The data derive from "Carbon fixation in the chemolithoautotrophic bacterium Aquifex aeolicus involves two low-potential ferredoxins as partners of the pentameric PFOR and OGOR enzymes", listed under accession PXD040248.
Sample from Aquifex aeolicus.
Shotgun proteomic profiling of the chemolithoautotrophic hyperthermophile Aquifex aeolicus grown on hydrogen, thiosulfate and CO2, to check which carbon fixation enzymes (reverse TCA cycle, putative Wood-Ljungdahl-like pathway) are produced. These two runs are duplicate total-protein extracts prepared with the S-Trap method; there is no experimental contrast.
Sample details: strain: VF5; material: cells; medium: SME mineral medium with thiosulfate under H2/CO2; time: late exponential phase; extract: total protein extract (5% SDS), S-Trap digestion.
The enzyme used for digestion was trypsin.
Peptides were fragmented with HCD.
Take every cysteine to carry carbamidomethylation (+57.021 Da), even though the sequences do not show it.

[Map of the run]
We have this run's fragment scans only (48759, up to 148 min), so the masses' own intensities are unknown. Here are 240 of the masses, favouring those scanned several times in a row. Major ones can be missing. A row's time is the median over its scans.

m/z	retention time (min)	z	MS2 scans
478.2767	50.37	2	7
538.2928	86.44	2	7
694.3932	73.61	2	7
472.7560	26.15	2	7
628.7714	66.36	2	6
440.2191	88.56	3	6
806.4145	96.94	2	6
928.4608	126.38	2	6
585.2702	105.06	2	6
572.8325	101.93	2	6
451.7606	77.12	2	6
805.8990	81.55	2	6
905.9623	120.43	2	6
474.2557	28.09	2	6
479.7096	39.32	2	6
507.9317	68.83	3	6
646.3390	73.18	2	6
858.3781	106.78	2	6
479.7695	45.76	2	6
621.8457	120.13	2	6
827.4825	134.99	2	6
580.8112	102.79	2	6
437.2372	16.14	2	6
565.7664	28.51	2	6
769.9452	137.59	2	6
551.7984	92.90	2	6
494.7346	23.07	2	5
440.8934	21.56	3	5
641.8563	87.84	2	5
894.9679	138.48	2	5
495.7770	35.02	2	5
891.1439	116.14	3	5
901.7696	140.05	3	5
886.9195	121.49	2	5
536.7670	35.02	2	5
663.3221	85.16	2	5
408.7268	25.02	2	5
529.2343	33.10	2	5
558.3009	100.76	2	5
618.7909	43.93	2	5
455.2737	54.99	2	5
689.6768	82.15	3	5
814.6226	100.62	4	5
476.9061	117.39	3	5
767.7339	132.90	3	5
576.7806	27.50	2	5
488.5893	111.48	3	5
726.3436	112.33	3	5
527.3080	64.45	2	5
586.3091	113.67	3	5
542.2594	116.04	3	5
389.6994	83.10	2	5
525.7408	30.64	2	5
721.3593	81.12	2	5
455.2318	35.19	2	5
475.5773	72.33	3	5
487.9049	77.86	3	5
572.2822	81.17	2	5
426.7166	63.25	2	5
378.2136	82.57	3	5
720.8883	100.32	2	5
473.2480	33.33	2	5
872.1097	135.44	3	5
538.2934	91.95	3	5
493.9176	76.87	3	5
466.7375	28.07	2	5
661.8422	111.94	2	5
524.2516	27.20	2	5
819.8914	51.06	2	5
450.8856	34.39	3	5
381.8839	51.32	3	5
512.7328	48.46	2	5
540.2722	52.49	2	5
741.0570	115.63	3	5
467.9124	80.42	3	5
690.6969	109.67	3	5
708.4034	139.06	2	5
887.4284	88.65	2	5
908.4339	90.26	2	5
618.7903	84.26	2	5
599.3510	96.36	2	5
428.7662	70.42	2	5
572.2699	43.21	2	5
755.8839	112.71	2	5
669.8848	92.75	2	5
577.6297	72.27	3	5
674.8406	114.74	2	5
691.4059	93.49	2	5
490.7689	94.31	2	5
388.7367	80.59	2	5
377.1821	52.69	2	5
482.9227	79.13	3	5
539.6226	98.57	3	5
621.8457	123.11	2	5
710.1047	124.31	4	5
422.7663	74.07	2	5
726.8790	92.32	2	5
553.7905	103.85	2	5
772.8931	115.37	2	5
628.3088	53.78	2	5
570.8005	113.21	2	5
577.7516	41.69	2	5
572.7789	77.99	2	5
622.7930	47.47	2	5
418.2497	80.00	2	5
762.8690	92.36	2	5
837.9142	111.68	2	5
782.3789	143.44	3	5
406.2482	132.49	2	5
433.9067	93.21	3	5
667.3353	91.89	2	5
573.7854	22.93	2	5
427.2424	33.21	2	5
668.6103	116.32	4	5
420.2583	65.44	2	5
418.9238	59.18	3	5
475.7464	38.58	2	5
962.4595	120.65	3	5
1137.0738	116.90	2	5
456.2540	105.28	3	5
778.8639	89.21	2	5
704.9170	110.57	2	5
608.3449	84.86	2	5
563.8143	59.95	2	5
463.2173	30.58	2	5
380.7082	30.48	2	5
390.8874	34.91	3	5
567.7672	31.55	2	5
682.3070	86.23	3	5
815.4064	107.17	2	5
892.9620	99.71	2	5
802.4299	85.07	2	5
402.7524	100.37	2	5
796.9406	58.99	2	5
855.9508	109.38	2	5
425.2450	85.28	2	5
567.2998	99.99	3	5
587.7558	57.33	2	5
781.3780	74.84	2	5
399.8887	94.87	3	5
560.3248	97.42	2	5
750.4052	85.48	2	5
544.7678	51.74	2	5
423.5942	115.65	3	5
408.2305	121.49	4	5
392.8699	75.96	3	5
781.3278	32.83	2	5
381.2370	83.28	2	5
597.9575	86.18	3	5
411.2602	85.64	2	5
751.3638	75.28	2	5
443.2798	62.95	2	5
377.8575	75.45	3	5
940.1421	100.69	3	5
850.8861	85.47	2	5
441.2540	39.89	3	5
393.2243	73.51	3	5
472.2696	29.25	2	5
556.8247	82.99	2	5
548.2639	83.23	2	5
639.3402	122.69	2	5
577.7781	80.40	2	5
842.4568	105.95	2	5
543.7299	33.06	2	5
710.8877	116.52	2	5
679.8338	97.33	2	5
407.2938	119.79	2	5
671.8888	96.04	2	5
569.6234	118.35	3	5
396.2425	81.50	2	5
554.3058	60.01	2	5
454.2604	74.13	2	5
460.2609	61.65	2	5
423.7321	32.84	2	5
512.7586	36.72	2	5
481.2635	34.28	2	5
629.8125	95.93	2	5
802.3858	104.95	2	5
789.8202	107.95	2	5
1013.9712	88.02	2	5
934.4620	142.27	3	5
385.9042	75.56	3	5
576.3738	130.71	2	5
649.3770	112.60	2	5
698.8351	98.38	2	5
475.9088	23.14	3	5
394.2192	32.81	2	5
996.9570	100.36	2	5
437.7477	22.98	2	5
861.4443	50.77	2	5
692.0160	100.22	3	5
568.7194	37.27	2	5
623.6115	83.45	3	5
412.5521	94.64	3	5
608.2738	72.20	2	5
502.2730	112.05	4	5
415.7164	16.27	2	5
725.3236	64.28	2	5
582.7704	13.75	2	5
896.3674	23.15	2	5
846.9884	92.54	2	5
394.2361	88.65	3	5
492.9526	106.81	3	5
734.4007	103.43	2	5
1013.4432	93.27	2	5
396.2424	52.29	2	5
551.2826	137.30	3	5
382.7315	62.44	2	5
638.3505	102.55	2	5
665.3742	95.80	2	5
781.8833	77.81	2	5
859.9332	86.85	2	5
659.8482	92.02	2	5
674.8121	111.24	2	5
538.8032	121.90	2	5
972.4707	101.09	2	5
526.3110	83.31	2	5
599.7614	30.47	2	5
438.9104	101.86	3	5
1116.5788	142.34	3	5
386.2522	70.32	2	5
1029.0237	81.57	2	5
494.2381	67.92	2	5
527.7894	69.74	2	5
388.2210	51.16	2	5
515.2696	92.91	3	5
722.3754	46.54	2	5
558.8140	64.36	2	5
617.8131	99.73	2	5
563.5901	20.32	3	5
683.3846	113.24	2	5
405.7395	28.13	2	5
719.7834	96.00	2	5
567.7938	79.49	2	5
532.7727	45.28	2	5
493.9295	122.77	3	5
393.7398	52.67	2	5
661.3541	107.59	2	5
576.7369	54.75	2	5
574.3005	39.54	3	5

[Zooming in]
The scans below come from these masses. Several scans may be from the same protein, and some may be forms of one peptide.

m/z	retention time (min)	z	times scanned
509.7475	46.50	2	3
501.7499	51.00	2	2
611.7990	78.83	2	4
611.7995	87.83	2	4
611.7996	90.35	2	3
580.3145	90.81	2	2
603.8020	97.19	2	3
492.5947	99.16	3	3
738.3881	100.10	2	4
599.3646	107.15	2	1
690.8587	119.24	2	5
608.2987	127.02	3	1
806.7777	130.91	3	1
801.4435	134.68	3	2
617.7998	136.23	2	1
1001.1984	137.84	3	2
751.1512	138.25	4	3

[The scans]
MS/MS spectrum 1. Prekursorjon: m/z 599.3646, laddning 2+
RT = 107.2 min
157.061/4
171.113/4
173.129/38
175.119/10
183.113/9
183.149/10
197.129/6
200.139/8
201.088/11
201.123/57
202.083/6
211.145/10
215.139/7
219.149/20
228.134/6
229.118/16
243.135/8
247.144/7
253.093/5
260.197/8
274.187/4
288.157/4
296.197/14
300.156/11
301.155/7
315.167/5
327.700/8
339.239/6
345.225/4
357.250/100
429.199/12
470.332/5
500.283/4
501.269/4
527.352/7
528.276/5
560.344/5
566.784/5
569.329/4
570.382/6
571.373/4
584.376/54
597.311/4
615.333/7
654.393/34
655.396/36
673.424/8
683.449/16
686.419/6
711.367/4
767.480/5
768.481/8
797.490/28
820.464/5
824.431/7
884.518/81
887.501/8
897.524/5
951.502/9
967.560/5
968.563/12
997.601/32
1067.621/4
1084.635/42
Peak assignments:
260.20 → y2 +LK
357.25 → y3 +P
470.33 → y4 +I
527.35 → y5 +G
584.38 → y6 +G
683.45 → y7 +V
797.49 → y8 +N
884.52 → y9 +S
997.60 → y10 +I
1084.64 → y11 +S
201.12 → b2 +IS
339.24 → y3-H2O
1067.62 → y11-NH3
183.11 → b2-H2O
296.20 → b3-H2O
711.37 → b8-NH3
173.13 → a2
171.11 → int(GI)
183.15 → int(IP-CO)
202.08 → int(SN)
211.15 → int(IP)
228.13 → int(GGI)
288.16 → int(SIS)
315.17 → int(ISN)
Possible peptides:
1. ISISNVGGIPLK (99%)
Protein: Malate dehydrogenase 1 (mdh1, O67655)

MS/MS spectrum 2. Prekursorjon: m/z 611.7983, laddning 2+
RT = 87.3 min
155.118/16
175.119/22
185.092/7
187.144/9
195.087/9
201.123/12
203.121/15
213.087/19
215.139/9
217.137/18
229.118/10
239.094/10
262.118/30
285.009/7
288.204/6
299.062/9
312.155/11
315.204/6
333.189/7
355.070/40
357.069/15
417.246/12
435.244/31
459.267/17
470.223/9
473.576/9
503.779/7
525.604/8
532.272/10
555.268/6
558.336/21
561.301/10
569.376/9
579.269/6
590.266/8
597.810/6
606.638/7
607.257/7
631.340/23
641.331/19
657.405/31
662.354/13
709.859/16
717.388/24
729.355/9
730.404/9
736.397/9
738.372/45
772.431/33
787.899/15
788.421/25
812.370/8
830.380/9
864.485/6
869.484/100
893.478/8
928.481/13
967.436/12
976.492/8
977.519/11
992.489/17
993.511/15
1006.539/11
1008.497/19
Peak assignments:
175.12 → y1 +R
333.19 → y3 +SA
561.30 → y5 +LD
717.39 → y7 +GV
788.42 → y8 +A
992.49 → y10 +GM(+15.99)
928.48 → y10-CH4SO
203.12 → a2
Possible peptides:
1. VMGM(+15.99)AGVLDSAR (80%)
2. VM(+15.99)GMAGVLDSAR (10%)
Same sequence; the site is what is uncertain.
Protein: Malate dehydrogenase 1 (mdh1, O67655)

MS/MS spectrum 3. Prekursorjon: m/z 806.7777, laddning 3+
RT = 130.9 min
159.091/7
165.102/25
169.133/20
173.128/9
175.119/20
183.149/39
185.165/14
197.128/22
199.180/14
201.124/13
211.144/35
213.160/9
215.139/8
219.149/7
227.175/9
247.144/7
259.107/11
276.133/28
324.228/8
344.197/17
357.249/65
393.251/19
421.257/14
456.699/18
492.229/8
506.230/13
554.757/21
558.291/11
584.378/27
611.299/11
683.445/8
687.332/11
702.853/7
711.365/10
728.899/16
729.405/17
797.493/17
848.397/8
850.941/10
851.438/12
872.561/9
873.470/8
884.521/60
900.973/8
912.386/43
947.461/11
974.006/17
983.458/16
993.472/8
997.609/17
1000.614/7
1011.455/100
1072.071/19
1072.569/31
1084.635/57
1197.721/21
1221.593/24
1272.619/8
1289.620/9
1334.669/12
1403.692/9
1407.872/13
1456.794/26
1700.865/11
Compared with scan 1, the neutral mass is about 1220.60 Da heavier. Recurring here: scan 1's y3, y6, y7, y8, y9, y10 and y11.
Peak assignments:
357.25 → y3 +PLK
584.38 → y6 +GGI
683.45 → y7 +V
797.49 → y8 +N
884.52 → y9 +S
997.61 → y10 +I
1084.64 → y11 +S
1197.72 → y12 +I
1407.87 → y14 +PL
213.16 → b2 +VI
912.39 → b9
456.70 → b9 2+
1011.46 → b10 +V
506.23 → b10 2+
554.76 → b11 2+ +P
1221.59 → b12 +L
611.30 → b12 2+
1334.67 → b13 +I
711.37 → b14 2+ +S
947.46 → b10-CH4SO
1403.69 → b14-H2O
185.17 → a2
983.46 → a10
169.13 → int(VP-CO)
173.13 → int(IS-CO)
183.15 → int(PL-CO)
197.13 → int(VP)
199.18 → int(LI-CO)
201.12 → int(IS)
211.14 → int(PL)
227.18 → int(LI)
324.23 → int(PLI)
Possible peptides:
1. VIGGHGDEM(+15.99)VPLISISNVGGIPLK (90%)
Protein: Malate dehydrogenase 1 (mdh1, O67655)

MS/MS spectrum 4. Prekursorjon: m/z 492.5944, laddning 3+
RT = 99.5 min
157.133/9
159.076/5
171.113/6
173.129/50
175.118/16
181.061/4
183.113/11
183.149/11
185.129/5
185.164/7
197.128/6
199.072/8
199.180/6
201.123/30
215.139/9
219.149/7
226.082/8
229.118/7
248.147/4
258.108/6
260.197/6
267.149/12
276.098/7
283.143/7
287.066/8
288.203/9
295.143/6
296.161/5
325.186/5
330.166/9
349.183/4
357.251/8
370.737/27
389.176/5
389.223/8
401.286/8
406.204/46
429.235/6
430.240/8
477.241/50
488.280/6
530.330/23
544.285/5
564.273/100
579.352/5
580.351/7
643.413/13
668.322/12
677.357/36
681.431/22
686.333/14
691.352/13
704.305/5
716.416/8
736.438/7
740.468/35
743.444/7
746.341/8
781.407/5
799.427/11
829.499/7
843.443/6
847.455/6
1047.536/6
Peak assignments:
175.12 → y1 +R
349.18 → y3 +SS
406.20 → y4 +G
477.24 → y5 +A
564.27 → y6 +S
677.36 → y7 +L
847.46 → y9 +GI
1047.54 → y11 +AE
201.12 → b2 +TV
330.17 → b3 +E
429.24 → b4 +V
686.33 → b7 +AEG
799.43 → b8 +I
389.18 → y4-NH3
183.11 → b2-H2O
668.32 → b7-H2O
781.41 → b8-H2O
173.13 → a2
159.08 → int(SA)
171.11 → int(VA)
229.12 → int(VE)
258.11 → int(AEG)
Possible peptides:
1. TVEVAEGILSAGSSR (99%)
Protein: Malate dehydrogenase 1 (mdh1, O67655)

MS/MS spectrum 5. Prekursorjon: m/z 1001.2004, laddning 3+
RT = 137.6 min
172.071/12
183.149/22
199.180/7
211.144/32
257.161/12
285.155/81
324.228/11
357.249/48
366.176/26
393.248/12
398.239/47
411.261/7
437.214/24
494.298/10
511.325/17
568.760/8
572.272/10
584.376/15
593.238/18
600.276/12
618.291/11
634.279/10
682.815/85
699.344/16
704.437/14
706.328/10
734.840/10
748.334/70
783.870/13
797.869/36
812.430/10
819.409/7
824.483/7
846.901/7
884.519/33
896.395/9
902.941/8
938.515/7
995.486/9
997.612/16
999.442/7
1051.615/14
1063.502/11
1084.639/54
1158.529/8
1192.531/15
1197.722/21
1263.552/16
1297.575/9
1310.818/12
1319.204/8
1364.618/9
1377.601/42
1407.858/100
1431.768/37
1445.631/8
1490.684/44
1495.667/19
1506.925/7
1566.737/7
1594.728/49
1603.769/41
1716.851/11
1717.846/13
Compared with scan 1, this peptide measures about 1803.86 Da heavier. Recurring here: scan 1's y3, y6, y9, y10 and y11.
Peak assignments:
357.25 → y3 +PLK
584.38 → y6 +GGI
884.52 → y9 +SNV
997.61 → y10 +I
1084.64 → y11 +S
1197.72 → y12 +I
1407.86 → y14 +PL
704.44 → y14 2+
1506.93 → y15 +V
366.18 → b3 +DIH
437.21 → b4 +A
600.28 → b5 +Y
699.34 → b6 +V
812.43 → b7 +I
618.29 → b12 2+
1364.62 → b13 +E
682.82 → b13 2+
1495.67 → b14 +M
748.33 → b14 2+
1594.73 → b15 +V
797.87 → b15 2+
902.94 → b17 2+ +PL
1566.74 → a15
183.15 → int(PL-CO)
211.14 → int(PL)
324.23 → int(PLI)
411.26 → int(PLIS)
Possible peptides:
1. DIHAYVIGGHGDEMVPLISISNVGGIPLK (99%)
Protein: Malate dehydrogenase 1 (mdh1, O67655)
Probable second peptide in the scan: NGLIIINAEEDLLSDEDK/2 at m/z 1001.00, with b2 172.07, b3 285.16, b4 398.24, b5 511.33, y5 593.24, y6 706.33, y7 819.41, y11 1263.55, y12 1377.60, y13 1490.68, y14 1603.77, y15 1716.85

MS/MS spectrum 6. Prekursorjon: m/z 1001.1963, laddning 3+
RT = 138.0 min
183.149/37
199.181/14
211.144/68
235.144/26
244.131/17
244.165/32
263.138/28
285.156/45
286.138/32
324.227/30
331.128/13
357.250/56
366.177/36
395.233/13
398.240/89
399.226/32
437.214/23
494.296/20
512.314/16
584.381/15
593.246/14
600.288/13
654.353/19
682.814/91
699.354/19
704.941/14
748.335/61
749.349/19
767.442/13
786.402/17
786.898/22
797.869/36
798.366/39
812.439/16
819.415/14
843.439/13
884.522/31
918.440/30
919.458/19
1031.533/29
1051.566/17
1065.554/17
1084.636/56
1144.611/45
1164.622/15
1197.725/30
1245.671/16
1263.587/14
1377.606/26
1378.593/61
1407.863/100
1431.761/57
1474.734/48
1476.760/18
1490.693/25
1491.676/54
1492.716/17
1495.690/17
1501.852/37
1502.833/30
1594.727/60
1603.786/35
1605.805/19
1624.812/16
Same precursor as scan 5 and at about the same time. Shared peaks include scan 5's b15, b15 2+, y3, y6, y9, y11, y12 and y14.
Peak assignments:
357.25 → y3 +PLK
584.38 → y6 +GGI
884.52 → y9 +SNV
1084.64 → y11 +SI
1197.73 → y12 +I
1407.86 → y14 +PL
366.18 → b3 +DIH
437.21 → b4 +A
600.29 → b5 +Y
699.35 → b6 +V
812.44 → b7 +I
682.81 → b13 2+
1495.69 → b14 +M
748.34 → b14 2+
1594.73 → b15 +V
797.87 → b15 2+
324.23 → int(PLI)
798.37 → b15 2+ isotope
Possible peptides:
1. DIHAYVIGGHGDEMVPLISISNVGGIPLK (90%)
Protein: Malate dehydrogenase 1 (mdh1, O67655)

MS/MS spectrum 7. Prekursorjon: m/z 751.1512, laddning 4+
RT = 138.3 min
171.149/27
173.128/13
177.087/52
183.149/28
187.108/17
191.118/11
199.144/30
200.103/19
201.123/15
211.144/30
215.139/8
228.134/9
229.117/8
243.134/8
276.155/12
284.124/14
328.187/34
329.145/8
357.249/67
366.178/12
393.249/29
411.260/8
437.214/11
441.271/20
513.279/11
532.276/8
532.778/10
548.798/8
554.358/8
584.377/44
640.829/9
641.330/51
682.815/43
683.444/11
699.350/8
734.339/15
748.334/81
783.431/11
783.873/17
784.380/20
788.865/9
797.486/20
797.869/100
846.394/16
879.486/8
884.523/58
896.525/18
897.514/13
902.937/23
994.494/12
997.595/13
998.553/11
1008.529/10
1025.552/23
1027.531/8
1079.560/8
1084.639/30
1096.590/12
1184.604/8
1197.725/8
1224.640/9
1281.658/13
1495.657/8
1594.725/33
Same neutral mass as scan 5, at another charge. The peaks in common include scan 5's b15 2+, b17 2+, y3, y6, y9, y10, y11 and y12.
Peak assignments:
357.25 → y3 +PLK
584.38 → y6 +GGI
683.44 → y7 +V
797.49 → y8 +N
884.52 → y9 +S
997.60 → y10 +I
1084.64 → y11 +S
1197.73 → y12 +I
879.49 → y26 3+
229.12 → b2 +DI
366.18 → b3 +H
437.21 → b4 +A
699.35 → b6 +YV
532.28 → b10 2+
682.82 → b13 2+ +GDE
1495.66 → b14 +M
748.33 → b14 2+
1594.73 → b15 +V
797.87 → b15 2+
846.39 → b16 2+ +P
902.94 → b17 2+ +L
788.87 → b15-H2O 2+
201.12 → a2
183.15 → int(PL-CO)
211.14 → int(PL)
228.13 → int(IGG)
411.26 → int(PLIS)
532.78 → b10 2+ isotope
Possible peptides:
1. DIHAYVIGGHGDEMVPLISISNVGGIPLK (99%)
Protein: Malate dehydrogenase 1 (mdh1, O67655)

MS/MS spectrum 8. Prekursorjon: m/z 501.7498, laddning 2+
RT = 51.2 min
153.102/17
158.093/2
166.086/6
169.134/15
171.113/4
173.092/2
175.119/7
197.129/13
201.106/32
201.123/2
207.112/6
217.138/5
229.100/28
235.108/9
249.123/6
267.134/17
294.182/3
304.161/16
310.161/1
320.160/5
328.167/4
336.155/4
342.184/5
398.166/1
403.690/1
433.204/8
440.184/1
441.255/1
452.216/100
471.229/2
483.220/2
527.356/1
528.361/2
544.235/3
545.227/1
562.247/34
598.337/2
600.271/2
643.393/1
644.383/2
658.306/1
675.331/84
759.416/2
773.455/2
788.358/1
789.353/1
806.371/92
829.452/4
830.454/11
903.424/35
Peak assignments:
175.12 → y1 +R
304.16 → y2 +E
433.20 → y3 +E
562.25 → y4 +E
675.33 → y5 +I
806.37 → y6 +M
403.69 → y6 2+
903.42 → y7 +P
452.22 → y7 2+
197.13 → b2 +VP
328.17 → b3 +M
441.26 → b4 +I
158.09 → y1-NH3
544.24 → y4-H2O
658.31 → y5-NH3
788.36 → y6-H2O
310.16 → b3-H2O
169.13 → a2
201.11 → int(PM-CO)
229.10 → int(PM)
342.18 → int(PMI)
471.23 → int(PMIE)
600.27 → int(PMIEE)
Possible peptides:
1. VPMIEEER (99%)
Protein: Malate dehydrogenase 1 (mdh1, O67655)

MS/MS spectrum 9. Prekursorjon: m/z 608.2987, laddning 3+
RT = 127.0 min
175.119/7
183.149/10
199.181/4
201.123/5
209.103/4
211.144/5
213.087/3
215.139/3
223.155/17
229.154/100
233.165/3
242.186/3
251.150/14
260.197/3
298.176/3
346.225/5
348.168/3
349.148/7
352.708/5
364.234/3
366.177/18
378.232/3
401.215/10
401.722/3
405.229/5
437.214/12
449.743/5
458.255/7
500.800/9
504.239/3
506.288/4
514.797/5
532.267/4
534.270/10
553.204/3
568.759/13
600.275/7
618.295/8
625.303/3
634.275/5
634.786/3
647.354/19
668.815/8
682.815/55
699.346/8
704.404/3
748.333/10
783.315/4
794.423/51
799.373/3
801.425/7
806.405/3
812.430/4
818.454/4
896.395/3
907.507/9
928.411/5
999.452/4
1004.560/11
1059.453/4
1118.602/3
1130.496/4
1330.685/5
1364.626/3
Compared with scan 6, this peptide measures about 1178.69 Da lighter. The peaks in common include scan 6's b3, b4, b5, b6, b7, b13 2+ and b14 2+.
Peak assignments:
229.15 → y2 +PL
366.18 → b3 +DIH
437.21 → b4 +A
600.28 → b5 +Y
699.35 → b6 +V
812.43 → b7 +I
532.27 → b10 2+ +GGH
618.30 → b12 2+ +GD
1364.63 → b13 +E
682.82 → b13 2+
748.33 → b14 2+ +M
211.14 → y2-H2O
348.17 → b3-H2O
794.42 → b7-H2O
201.12 → a2
209.10 → int(HA)
223.16 → int(IH-CO)
251.15 → int(IH)
Possible peptides:
1. DIHAYVIGGHGDEMVPL (99%)
Protein: Malate dehydrogenase 1 (mdh1, O67655)

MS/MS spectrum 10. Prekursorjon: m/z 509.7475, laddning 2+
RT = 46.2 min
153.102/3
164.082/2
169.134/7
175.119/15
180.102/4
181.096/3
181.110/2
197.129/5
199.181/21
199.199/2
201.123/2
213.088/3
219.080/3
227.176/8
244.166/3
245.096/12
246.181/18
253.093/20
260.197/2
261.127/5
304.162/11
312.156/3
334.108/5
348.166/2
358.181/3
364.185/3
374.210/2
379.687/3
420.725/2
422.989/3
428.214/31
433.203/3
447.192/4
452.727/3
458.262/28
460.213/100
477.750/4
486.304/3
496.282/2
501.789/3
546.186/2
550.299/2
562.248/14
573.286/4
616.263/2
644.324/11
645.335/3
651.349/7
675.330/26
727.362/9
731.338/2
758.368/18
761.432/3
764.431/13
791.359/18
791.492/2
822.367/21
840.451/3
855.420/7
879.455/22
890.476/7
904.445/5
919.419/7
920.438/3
Relative to scan 8, the neutral mass is about 16.00 Da heavier. Recurring here: scan 8's b2, y1, y2, y3, y4 and y5. Shifted by that mass, divided by the ion's charge: scan 8's y6 to 822.37, y7 to 919.42, y7 2+ to 460.21.
Peak assignments:
175.12 → y1 +R
304.16 → y2 +E
433.20 → y3 +E
562.25 → y4 +E
675.33 → y5 +I
822.37 → y6 +M(+15.99)
919.42 → y7 +P
460.21 → y7 2+
197.13 → b2 +VP
758.37 → y6-CH4SO
855.42 → y7-CH4SO
428.21 → y7-CH4SO 2+
169.13 → a2
477.75 → parent-CH4SO 2+
358.18 → int(PM(+15.99)I)
616.26 → int(PM(+15.99)IEE)
Possible peptides:
1. VPM(+15.99)IEEER (99%)
Protein: Malate dehydrogenase 1 (mdh1, O67655)
Probable second peptide in the scan: ILM(+15.99)ADPDVK/2 at m/z 509.27, with b2 227.18, y2 246.18, b3 374.21, y4 458.26, y5 573.29, y6 644.32, y7 791.36, y8 904.45

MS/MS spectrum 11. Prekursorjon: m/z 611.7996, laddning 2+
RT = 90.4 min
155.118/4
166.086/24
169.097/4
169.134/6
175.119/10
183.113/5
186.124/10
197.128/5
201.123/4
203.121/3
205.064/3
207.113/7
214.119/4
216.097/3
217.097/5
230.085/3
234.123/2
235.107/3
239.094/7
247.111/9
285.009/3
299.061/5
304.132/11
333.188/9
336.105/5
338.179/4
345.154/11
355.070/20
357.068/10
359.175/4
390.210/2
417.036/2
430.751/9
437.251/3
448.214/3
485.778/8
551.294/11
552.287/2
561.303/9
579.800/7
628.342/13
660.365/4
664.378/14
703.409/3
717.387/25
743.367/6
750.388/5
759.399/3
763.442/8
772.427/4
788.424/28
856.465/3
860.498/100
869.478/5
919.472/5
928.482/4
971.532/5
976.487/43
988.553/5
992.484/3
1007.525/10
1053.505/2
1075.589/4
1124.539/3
Peak assignments:
175.12 → y1 +R
333.19 → y3 +SA
448.21 → y4 +D
561.30 → y5 +L
660.37 → y6 +V
717.39 → y7 +G
788.42 → y8 +A
919.47 → y9 +M
976.49 → y10 +G
247.11 → b2 +VM(+15.99)
304.13 → b3 +G
183.11 → b2-CH4SO
579.80 → parent-CH4SO 2+
336.11 → int(M(+15.99)GM)
359.18 → int(MAGV)
Possible peptides:
1. VM(+15.99)GMAGVLDSAR (99%)
Protein: Malate dehydrogenase 1 (mdh1, O67655)
Probable second peptide in the scan: FSQPVINVYR/2 at m/z 611.83, with b2 235.11, y2 338.18, y3 437.25, y4 551.29, y5 664.38, y6 763.44, y7 860.50, y8 988.55, y9 1075.59

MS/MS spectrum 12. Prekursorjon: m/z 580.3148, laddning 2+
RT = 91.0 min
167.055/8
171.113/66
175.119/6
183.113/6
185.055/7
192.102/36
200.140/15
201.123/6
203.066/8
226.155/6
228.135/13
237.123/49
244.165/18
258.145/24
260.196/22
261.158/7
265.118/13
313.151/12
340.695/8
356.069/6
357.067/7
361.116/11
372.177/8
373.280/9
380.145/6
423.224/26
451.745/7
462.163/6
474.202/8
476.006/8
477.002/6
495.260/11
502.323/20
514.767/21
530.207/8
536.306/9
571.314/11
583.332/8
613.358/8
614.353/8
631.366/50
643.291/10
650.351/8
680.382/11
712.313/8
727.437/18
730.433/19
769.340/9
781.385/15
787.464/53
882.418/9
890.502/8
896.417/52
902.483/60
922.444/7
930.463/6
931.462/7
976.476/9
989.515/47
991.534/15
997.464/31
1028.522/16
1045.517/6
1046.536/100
Peak assignments:
260.20 → y2 +IK
373.28 → y3 +I
502.32 → y4 +E
631.37 → y5 +E
730.43 → y6 +V
902.48 → y8 +N(+0.98)G
451.75 → y8 2+
989.52 → y9 +S
495.26 → y9 2+
1046.54 → y10 +G
171.11 → b2 +LG
258.15 → b3 +S
613.36 → y5-H2O
1028.52 → y10-H2O
514.77 → y10-H2O 2+
769.34 → b8-H2O
882.42 → b9-H2O
571.31 → parent-H2O 2+
185.06 → int(SN(+0.98)-H2O)
203.07 → int(SN(+0.98))
372.18 → int(EEI)
Possible peptides:
1. LGSN(+0.98)GVEEIIK (99%)
Protein: Malate dehydrogenase 1 (mdh1, O67655)

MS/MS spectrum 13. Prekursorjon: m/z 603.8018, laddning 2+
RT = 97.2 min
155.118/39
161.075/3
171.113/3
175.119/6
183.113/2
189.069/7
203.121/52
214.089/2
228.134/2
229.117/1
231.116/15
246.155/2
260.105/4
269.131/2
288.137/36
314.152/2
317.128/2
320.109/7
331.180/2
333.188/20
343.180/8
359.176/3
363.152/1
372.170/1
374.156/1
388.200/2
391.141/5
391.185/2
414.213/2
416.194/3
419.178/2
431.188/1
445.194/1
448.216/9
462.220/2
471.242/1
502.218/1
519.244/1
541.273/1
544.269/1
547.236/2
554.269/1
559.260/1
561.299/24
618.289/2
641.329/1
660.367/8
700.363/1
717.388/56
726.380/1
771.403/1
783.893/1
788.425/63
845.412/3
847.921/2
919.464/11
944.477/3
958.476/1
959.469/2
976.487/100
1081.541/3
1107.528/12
Relative to scan 11, the neutral mass is about 16.00 Da lighter. Shared peaks include that scan's y3, y4, y5, y6, y7, y8, y9 and y10. Moved by the same mass: that scan's b2 to 231.12, b3 to 288.14.
Peak assignments:
175.12 → y1 +R
246.16 → y2 +A
333.19 → y3 +S
448.22 → y4 +D
561.30 → y5 +L
660.37 → y6 +V
717.39 → y7 +G
788.43 → y8 +A
919.46 → y9 +M
976.49 → y10 +G
1107.53 → y11 +M
554.27 → y11 2+
231.12 → b2 +VM
288.14 → b3 +G
419.18 → b4 +M
547.24 → b6 +AG
431.19 → y4-NH3
544.27 → y5-NH3
700.36 → y7-NH3
771.40 → y8-NH3
958.48 → y10-H2O
959.47 → y10-NH3
203.12 → a2
391.19 → a4
519.24 → a6
161.08 → int(MG-CO)
189.07 → int(MG)
228.13 → int(AGV)
229.12 → int(LD)
260.11 → int(GMA)
317.13 → int(GMAG)
320.11 → int(MGM)
359.18 → int(MAGV)
Possible peptides:
1. VMGMAGVLDSAR (99%)
Protein: Malate dehydrogenase 1 (mdh1, O67655)

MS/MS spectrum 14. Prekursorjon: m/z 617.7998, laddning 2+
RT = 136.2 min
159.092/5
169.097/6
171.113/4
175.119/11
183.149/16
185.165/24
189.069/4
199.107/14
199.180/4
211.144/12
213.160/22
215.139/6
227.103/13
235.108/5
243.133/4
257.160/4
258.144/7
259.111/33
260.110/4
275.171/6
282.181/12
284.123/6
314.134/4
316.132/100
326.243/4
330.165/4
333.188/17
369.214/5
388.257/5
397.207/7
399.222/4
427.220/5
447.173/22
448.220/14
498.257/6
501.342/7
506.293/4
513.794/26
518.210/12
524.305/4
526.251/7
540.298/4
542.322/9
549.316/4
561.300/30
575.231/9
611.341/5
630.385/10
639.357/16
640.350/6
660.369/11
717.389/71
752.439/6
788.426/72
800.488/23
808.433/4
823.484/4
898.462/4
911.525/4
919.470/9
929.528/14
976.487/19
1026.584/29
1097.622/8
Relative to scan 13, the neutral mass is about 28.00 Da heavier. The peaks in common include scan 13's y3, y4, y5, y6, y7, y8, y9 and y10. Shifted by that mass: that scan's b2 to 259.11, b3 to 316.13, b4 to 447.17, b6 to 575.23.
Peak assignments:
175.12 → y1 +R
333.19 → y3 +SA
448.22 → y4 +D
561.30 → y5 +L
660.37 → y6 +V
717.39 → y7 +G
788.43 → y8 +A
919.47 → y9 +M
976.49 → y10 +G
259.11 → b2 +(+27.99)-VM
316.13 → b3 +G
447.17 → b4 +M
518.21 → b5 +A
575.23 → b6 +G
185.17 → int(VL-CO)
189.07 → int(MG)
213.16 → int(VL)
Possible peptides:
1. (+27.99)-VMGMAGVLDSAR (90%)
Protein: Malate dehydrogenase 1 (mdh1, O67655)

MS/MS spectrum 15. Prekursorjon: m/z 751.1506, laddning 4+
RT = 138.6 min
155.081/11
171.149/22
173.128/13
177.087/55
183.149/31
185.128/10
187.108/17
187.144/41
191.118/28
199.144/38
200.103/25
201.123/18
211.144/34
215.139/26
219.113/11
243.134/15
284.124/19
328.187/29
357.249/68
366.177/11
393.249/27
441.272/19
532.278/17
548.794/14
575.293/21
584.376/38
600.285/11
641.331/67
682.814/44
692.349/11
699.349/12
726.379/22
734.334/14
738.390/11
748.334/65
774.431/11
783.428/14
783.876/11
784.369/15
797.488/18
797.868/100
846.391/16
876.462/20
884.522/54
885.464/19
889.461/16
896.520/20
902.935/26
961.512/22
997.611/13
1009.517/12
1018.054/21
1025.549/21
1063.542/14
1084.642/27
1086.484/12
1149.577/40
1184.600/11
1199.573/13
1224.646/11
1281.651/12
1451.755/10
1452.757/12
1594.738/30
Same precursor as scan 7 and at about the same time. Shared peaks include scan 7's b16 2+, b17 2+, y3, y6, y8, y9, y10 and y11.
Peak assignments:
357.25 → y3 +PLK
584.38 → y6 +GGI
797.49 → y8 +NV
884.52 → y9 +S
997.61 → y10 +I
1084.64 → y11 +S
366.18 → b3 +DIH
219.11 → b4 2+ +A
600.29 → b5 +Y
699.35 → b6 +V
1063.54 → b10
532.28 → b10 2+
682.81 → b13 2+ +GDE
748.33 → b14 2+ +M
1594.74 → b15 +V
797.87 → b15 2+
846.39 → b16 2+ +P
902.94 → b17 2+ +L
961.51 → y19-NH3 2+
201.12 → a2
183.15 → int(PL-CO)
211.14 → int(PL)
Possible peptides:
1. DIHAYVIGGHGDEMVPLISISNVGGIPLK (99%)
Protein: Malate dehydrogenase 1 (mdh1, O67655)

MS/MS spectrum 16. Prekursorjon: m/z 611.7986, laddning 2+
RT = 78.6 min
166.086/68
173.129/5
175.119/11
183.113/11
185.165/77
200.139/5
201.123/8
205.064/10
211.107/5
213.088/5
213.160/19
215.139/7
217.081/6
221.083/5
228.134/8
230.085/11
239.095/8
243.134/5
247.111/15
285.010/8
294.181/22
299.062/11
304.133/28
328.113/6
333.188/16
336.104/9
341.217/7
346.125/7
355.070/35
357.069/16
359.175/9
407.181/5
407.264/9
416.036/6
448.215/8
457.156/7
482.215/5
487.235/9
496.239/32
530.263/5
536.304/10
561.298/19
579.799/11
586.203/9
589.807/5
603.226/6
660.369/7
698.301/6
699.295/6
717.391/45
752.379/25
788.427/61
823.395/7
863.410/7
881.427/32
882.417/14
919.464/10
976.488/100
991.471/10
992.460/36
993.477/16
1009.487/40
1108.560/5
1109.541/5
Same precursor as scan 11, but 12 min earlier. Recurring here: scan 11's y3, y4, y5, y6, y7, y8, y9 and y10.
Peak assignments:
175.12 → y1 +R
333.19 → y3 +SA
448.22 → y4 +D
561.30 → y5 +L
660.37 → y6 +V
717.39 → y7 +G
788.43 → y8 +A
919.46 → y9 +M
976.49 → y10 +G
247.11 → b2 +VM(+15.99)
304.13 → b3 +G
183.11 → b2-CH4SO
579.80 → parent-CH4SO 2+
228.13 → int(AGV)
336.10 → int(M(+15.99)GM)
359.18 → int(MAGV)
Possible peptides:
1. VM(+15.99)GMAGVLDSAR (99%)
Protein: Malate dehydrogenase 1 (mdh1, O67655)
Probable second peptide in the scan: LVQESEEIFK/2 at m/z 611.32, with b2 213.16, y2 294.18, b3 341.22, y3 407.26, y4 536.30, y6 752.38, y7 881.43, y8 1009.49, y9 1108.56

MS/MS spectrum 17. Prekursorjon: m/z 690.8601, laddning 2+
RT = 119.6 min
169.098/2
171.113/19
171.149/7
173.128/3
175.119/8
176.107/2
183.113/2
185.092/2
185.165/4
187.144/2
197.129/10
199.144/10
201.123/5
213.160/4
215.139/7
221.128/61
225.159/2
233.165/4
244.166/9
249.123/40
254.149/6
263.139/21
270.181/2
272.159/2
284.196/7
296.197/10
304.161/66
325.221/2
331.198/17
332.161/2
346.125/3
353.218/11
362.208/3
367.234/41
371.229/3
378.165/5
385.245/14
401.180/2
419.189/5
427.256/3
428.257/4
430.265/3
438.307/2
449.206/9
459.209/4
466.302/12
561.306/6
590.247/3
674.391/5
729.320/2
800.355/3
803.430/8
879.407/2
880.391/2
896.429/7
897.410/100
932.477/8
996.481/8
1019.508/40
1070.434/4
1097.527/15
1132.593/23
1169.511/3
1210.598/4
Peak assignments:
244.17 → y2 +PK
331.20 → y3 +S
430.27 → y4 +V
561.31 → y5 +M
674.39 → y6 +L
803.43 → y7 +E
932.48 → y8 +E
1019.51 → y9 +S
1132.59 → y10 +I
249.12 → b2 +TF
362.21 → b3 +I
221.13 → a2
346.13 → int(SEE)
459.21 → int(ISEE)
Possible peptides:
1. TFISEELMVSPK (99%)
Protein: Malate dehydrogenase 1 (mdh1, O67655)

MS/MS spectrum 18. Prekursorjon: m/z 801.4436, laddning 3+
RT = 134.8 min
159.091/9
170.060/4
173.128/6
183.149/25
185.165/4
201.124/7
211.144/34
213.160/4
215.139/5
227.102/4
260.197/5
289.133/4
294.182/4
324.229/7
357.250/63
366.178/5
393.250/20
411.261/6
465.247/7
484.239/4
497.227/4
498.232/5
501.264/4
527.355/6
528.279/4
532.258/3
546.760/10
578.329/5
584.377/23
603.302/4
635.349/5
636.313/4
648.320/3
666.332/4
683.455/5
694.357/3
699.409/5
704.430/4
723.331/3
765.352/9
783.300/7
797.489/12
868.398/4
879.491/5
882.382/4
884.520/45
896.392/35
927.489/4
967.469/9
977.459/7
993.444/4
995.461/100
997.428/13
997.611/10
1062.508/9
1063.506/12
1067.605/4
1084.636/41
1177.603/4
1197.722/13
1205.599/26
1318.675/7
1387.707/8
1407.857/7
Relative to scan 3, the neutral mass is about 16.00 Da lighter. The peaks in common include scan 3's y3, y6, y8, y9, y10, y11, y12 and y14. Moved by the same mass, divided by the ion's charge: that scan's b9 to 896.39, b10 to 995.46, b10 2+ to 498.23, b11 2+ to 546.76, b12 to 1205.60.
Peak assignments:
260.20 → y2 +LK
357.25 → y3 +P
527.36 → y5 +GI
584.38 → y6 +G
797.49 → y8 +NV
884.52 → y9 +S
997.61 → y10 +I
1084.64 → y11 +S
1197.72 → y12 +I
1407.86 → y14 +PL
704.43 → y14 2+
213.16 → b2 +VI
636.31 → b7
765.35 → b8 +E
896.39 → b9 +M
995.46 → b10 +V
498.23 → b10 2+
546.76 → b11 2+ +P
1205.60 → b12 +L
603.30 → b12 2+
1318.68 → b13 +I
1067.61 → y11-NH3
977.46 → b10-H2O
1387.71 → b14-H2O
694.36 → b14-H2O 2+
185.17 → a2
868.40 → a9
967.47 → a10
1177.60 → a12
173.13 → int(IS-CO)
183.15 → int(PL-CO)
201.12 → int(IS)
211.14 → int(PL)
324.23 → int(PLI)
411.26 → int(PLIS)
Possible peptides:
1. VIGGHGDEMVPLISISNVGGIPLK (99%)
Protein: Malate dehydrogenase 1 (mdh1, O67655)

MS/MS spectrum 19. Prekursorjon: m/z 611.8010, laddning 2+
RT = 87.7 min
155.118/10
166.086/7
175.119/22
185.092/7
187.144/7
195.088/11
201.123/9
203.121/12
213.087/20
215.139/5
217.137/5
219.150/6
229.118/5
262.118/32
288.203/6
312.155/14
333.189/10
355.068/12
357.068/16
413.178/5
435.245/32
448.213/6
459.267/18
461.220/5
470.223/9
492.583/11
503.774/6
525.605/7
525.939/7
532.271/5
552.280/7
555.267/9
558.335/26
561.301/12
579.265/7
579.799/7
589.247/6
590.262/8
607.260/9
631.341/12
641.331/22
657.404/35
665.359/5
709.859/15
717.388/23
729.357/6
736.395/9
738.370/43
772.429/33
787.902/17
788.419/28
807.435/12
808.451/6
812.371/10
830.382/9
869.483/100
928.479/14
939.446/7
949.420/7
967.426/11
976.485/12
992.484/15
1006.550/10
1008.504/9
Same precursor as scan 11, but 3 min earlier. A modification may sit on another residue here, which would move the fragments between the two sites. The peaks in common include scan 11's y1, y3, y4, y5, y7 and y8.
Peak assignments:
175.12 → y1 +R
333.19 → y3 +SA
448.21 → y4 +D
561.30 → y5 +L
717.39 → y7 +GV
788.42 → y8 +A
992.48 → y10 +GM(+15.99)
928.48 → y10-CH4SO
203.12 → a2
579.80 → parent-CH4SO 2+
Possible peptides:
1. VMGM(+15.99)AGVLDSAR (80%)
2. VM(+15.99)GMAGVLDSAR (5%)
Same sequence; the site is what is uncertain.
Protein: Malate dehydrogenase 1 (mdh1, O67655)

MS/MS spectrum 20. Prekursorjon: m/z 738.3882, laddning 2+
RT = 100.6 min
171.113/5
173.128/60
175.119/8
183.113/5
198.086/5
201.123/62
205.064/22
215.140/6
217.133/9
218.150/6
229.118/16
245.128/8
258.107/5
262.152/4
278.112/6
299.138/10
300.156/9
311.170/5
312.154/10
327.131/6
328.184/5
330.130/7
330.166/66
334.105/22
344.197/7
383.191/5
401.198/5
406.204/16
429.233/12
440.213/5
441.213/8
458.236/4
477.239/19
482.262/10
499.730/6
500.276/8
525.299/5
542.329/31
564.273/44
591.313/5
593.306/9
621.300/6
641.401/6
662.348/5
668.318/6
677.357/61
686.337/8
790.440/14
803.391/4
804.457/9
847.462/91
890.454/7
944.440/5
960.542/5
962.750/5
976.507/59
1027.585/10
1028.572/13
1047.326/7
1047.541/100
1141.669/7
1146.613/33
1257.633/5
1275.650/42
The same neutral mass as scan 4, in a different charge state. The peaks in common include scan 4's b7, y1, y4, y5, y6, y7, y9 and y11.
Peak assignments:
175.12 → y1 +R
262.15 → y2 +S
406.20 → y4 +GS
477.24 → y5 +A
564.27 → y6 +S
677.36 → y7 +L
790.44 → y8 +I
847.46 → y9 +G
976.51 → y10 +E
1047.54 → y11 +A
1146.61 → y12 +V
1275.65 → y13 +E
201.12 → b2 +TV
330.17 → b3 +E
429.23 → b4 +V
500.28 → b5 +A
686.34 → b7 +EG
245.13 → y2-NH3
1257.63 → y13-H2O
183.11 → b2-H2O
312.15 → b3-H2O
482.26 → b5-H2O
668.32 → b7-H2O
173.13 → a2
171.11 → int(VA)
229.12 → int(VE)
258.11 → int(AEG)
300.16 → int(EVA)
328.18 → int(VEV)
Possible peptides:
1. TVEVAEGILSAGSSR (99%)
Protein: Malate dehydrogenase 1 (mdh1, O67655)

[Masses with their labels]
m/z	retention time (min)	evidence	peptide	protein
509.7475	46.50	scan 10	VPM(+15.99)IEEER	mdh1
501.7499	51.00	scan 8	VPMIEEER	mdh1
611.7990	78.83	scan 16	VM(+15.99)GMAGVLDSAR	mdh1
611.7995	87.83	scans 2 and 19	VMGM(+15.99)AGVLDSAR (site uncertain)	mdh1
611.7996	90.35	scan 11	VM(+15.99)GMAGVLDSAR	mdh1
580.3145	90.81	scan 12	LGSN(+0.98)GVEEIIK	mdh1
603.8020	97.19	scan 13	VMGMAGVLDSAR	mdh1
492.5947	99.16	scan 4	TVEVAEGILSAGSSR	mdh1
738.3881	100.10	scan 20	TVEVAEGILSAGSSR	mdh1
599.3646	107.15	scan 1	ISISNVGGIPLK	mdh1
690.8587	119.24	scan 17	TFISEELMVSPK	mdh1
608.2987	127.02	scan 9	DIHAYVIGGHGDEMVPL	mdh1
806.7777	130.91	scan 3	VIGGHGDEM(+15.99)VPLISISNVGGIPLK	mdh1
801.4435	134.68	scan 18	VIGGHGDEMVPLISISNVGGIPLK	mdh1
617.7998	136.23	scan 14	(+27.99)-VMGMAGVLDSAR	mdh1
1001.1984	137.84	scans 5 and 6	DIHAYVIGGHGDEMVPLISISNVGGIPLK	mdh1
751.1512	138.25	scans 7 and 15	DIHAYVIGGHGDEMVPLISISNVGGIPLK	mdh1

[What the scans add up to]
- Scans 1, 2, 3, 4, 5, 6, 7, 8, 9, 10, 11, 12, 13, 14, 15, 16, 17, 18, 19 and 20: 9 peptides of Malate dehydrogenase 1 (mdh1, O67655). These scans cover residues 155-166, 169-209, 289-307 and 320-334 of its 335 residues.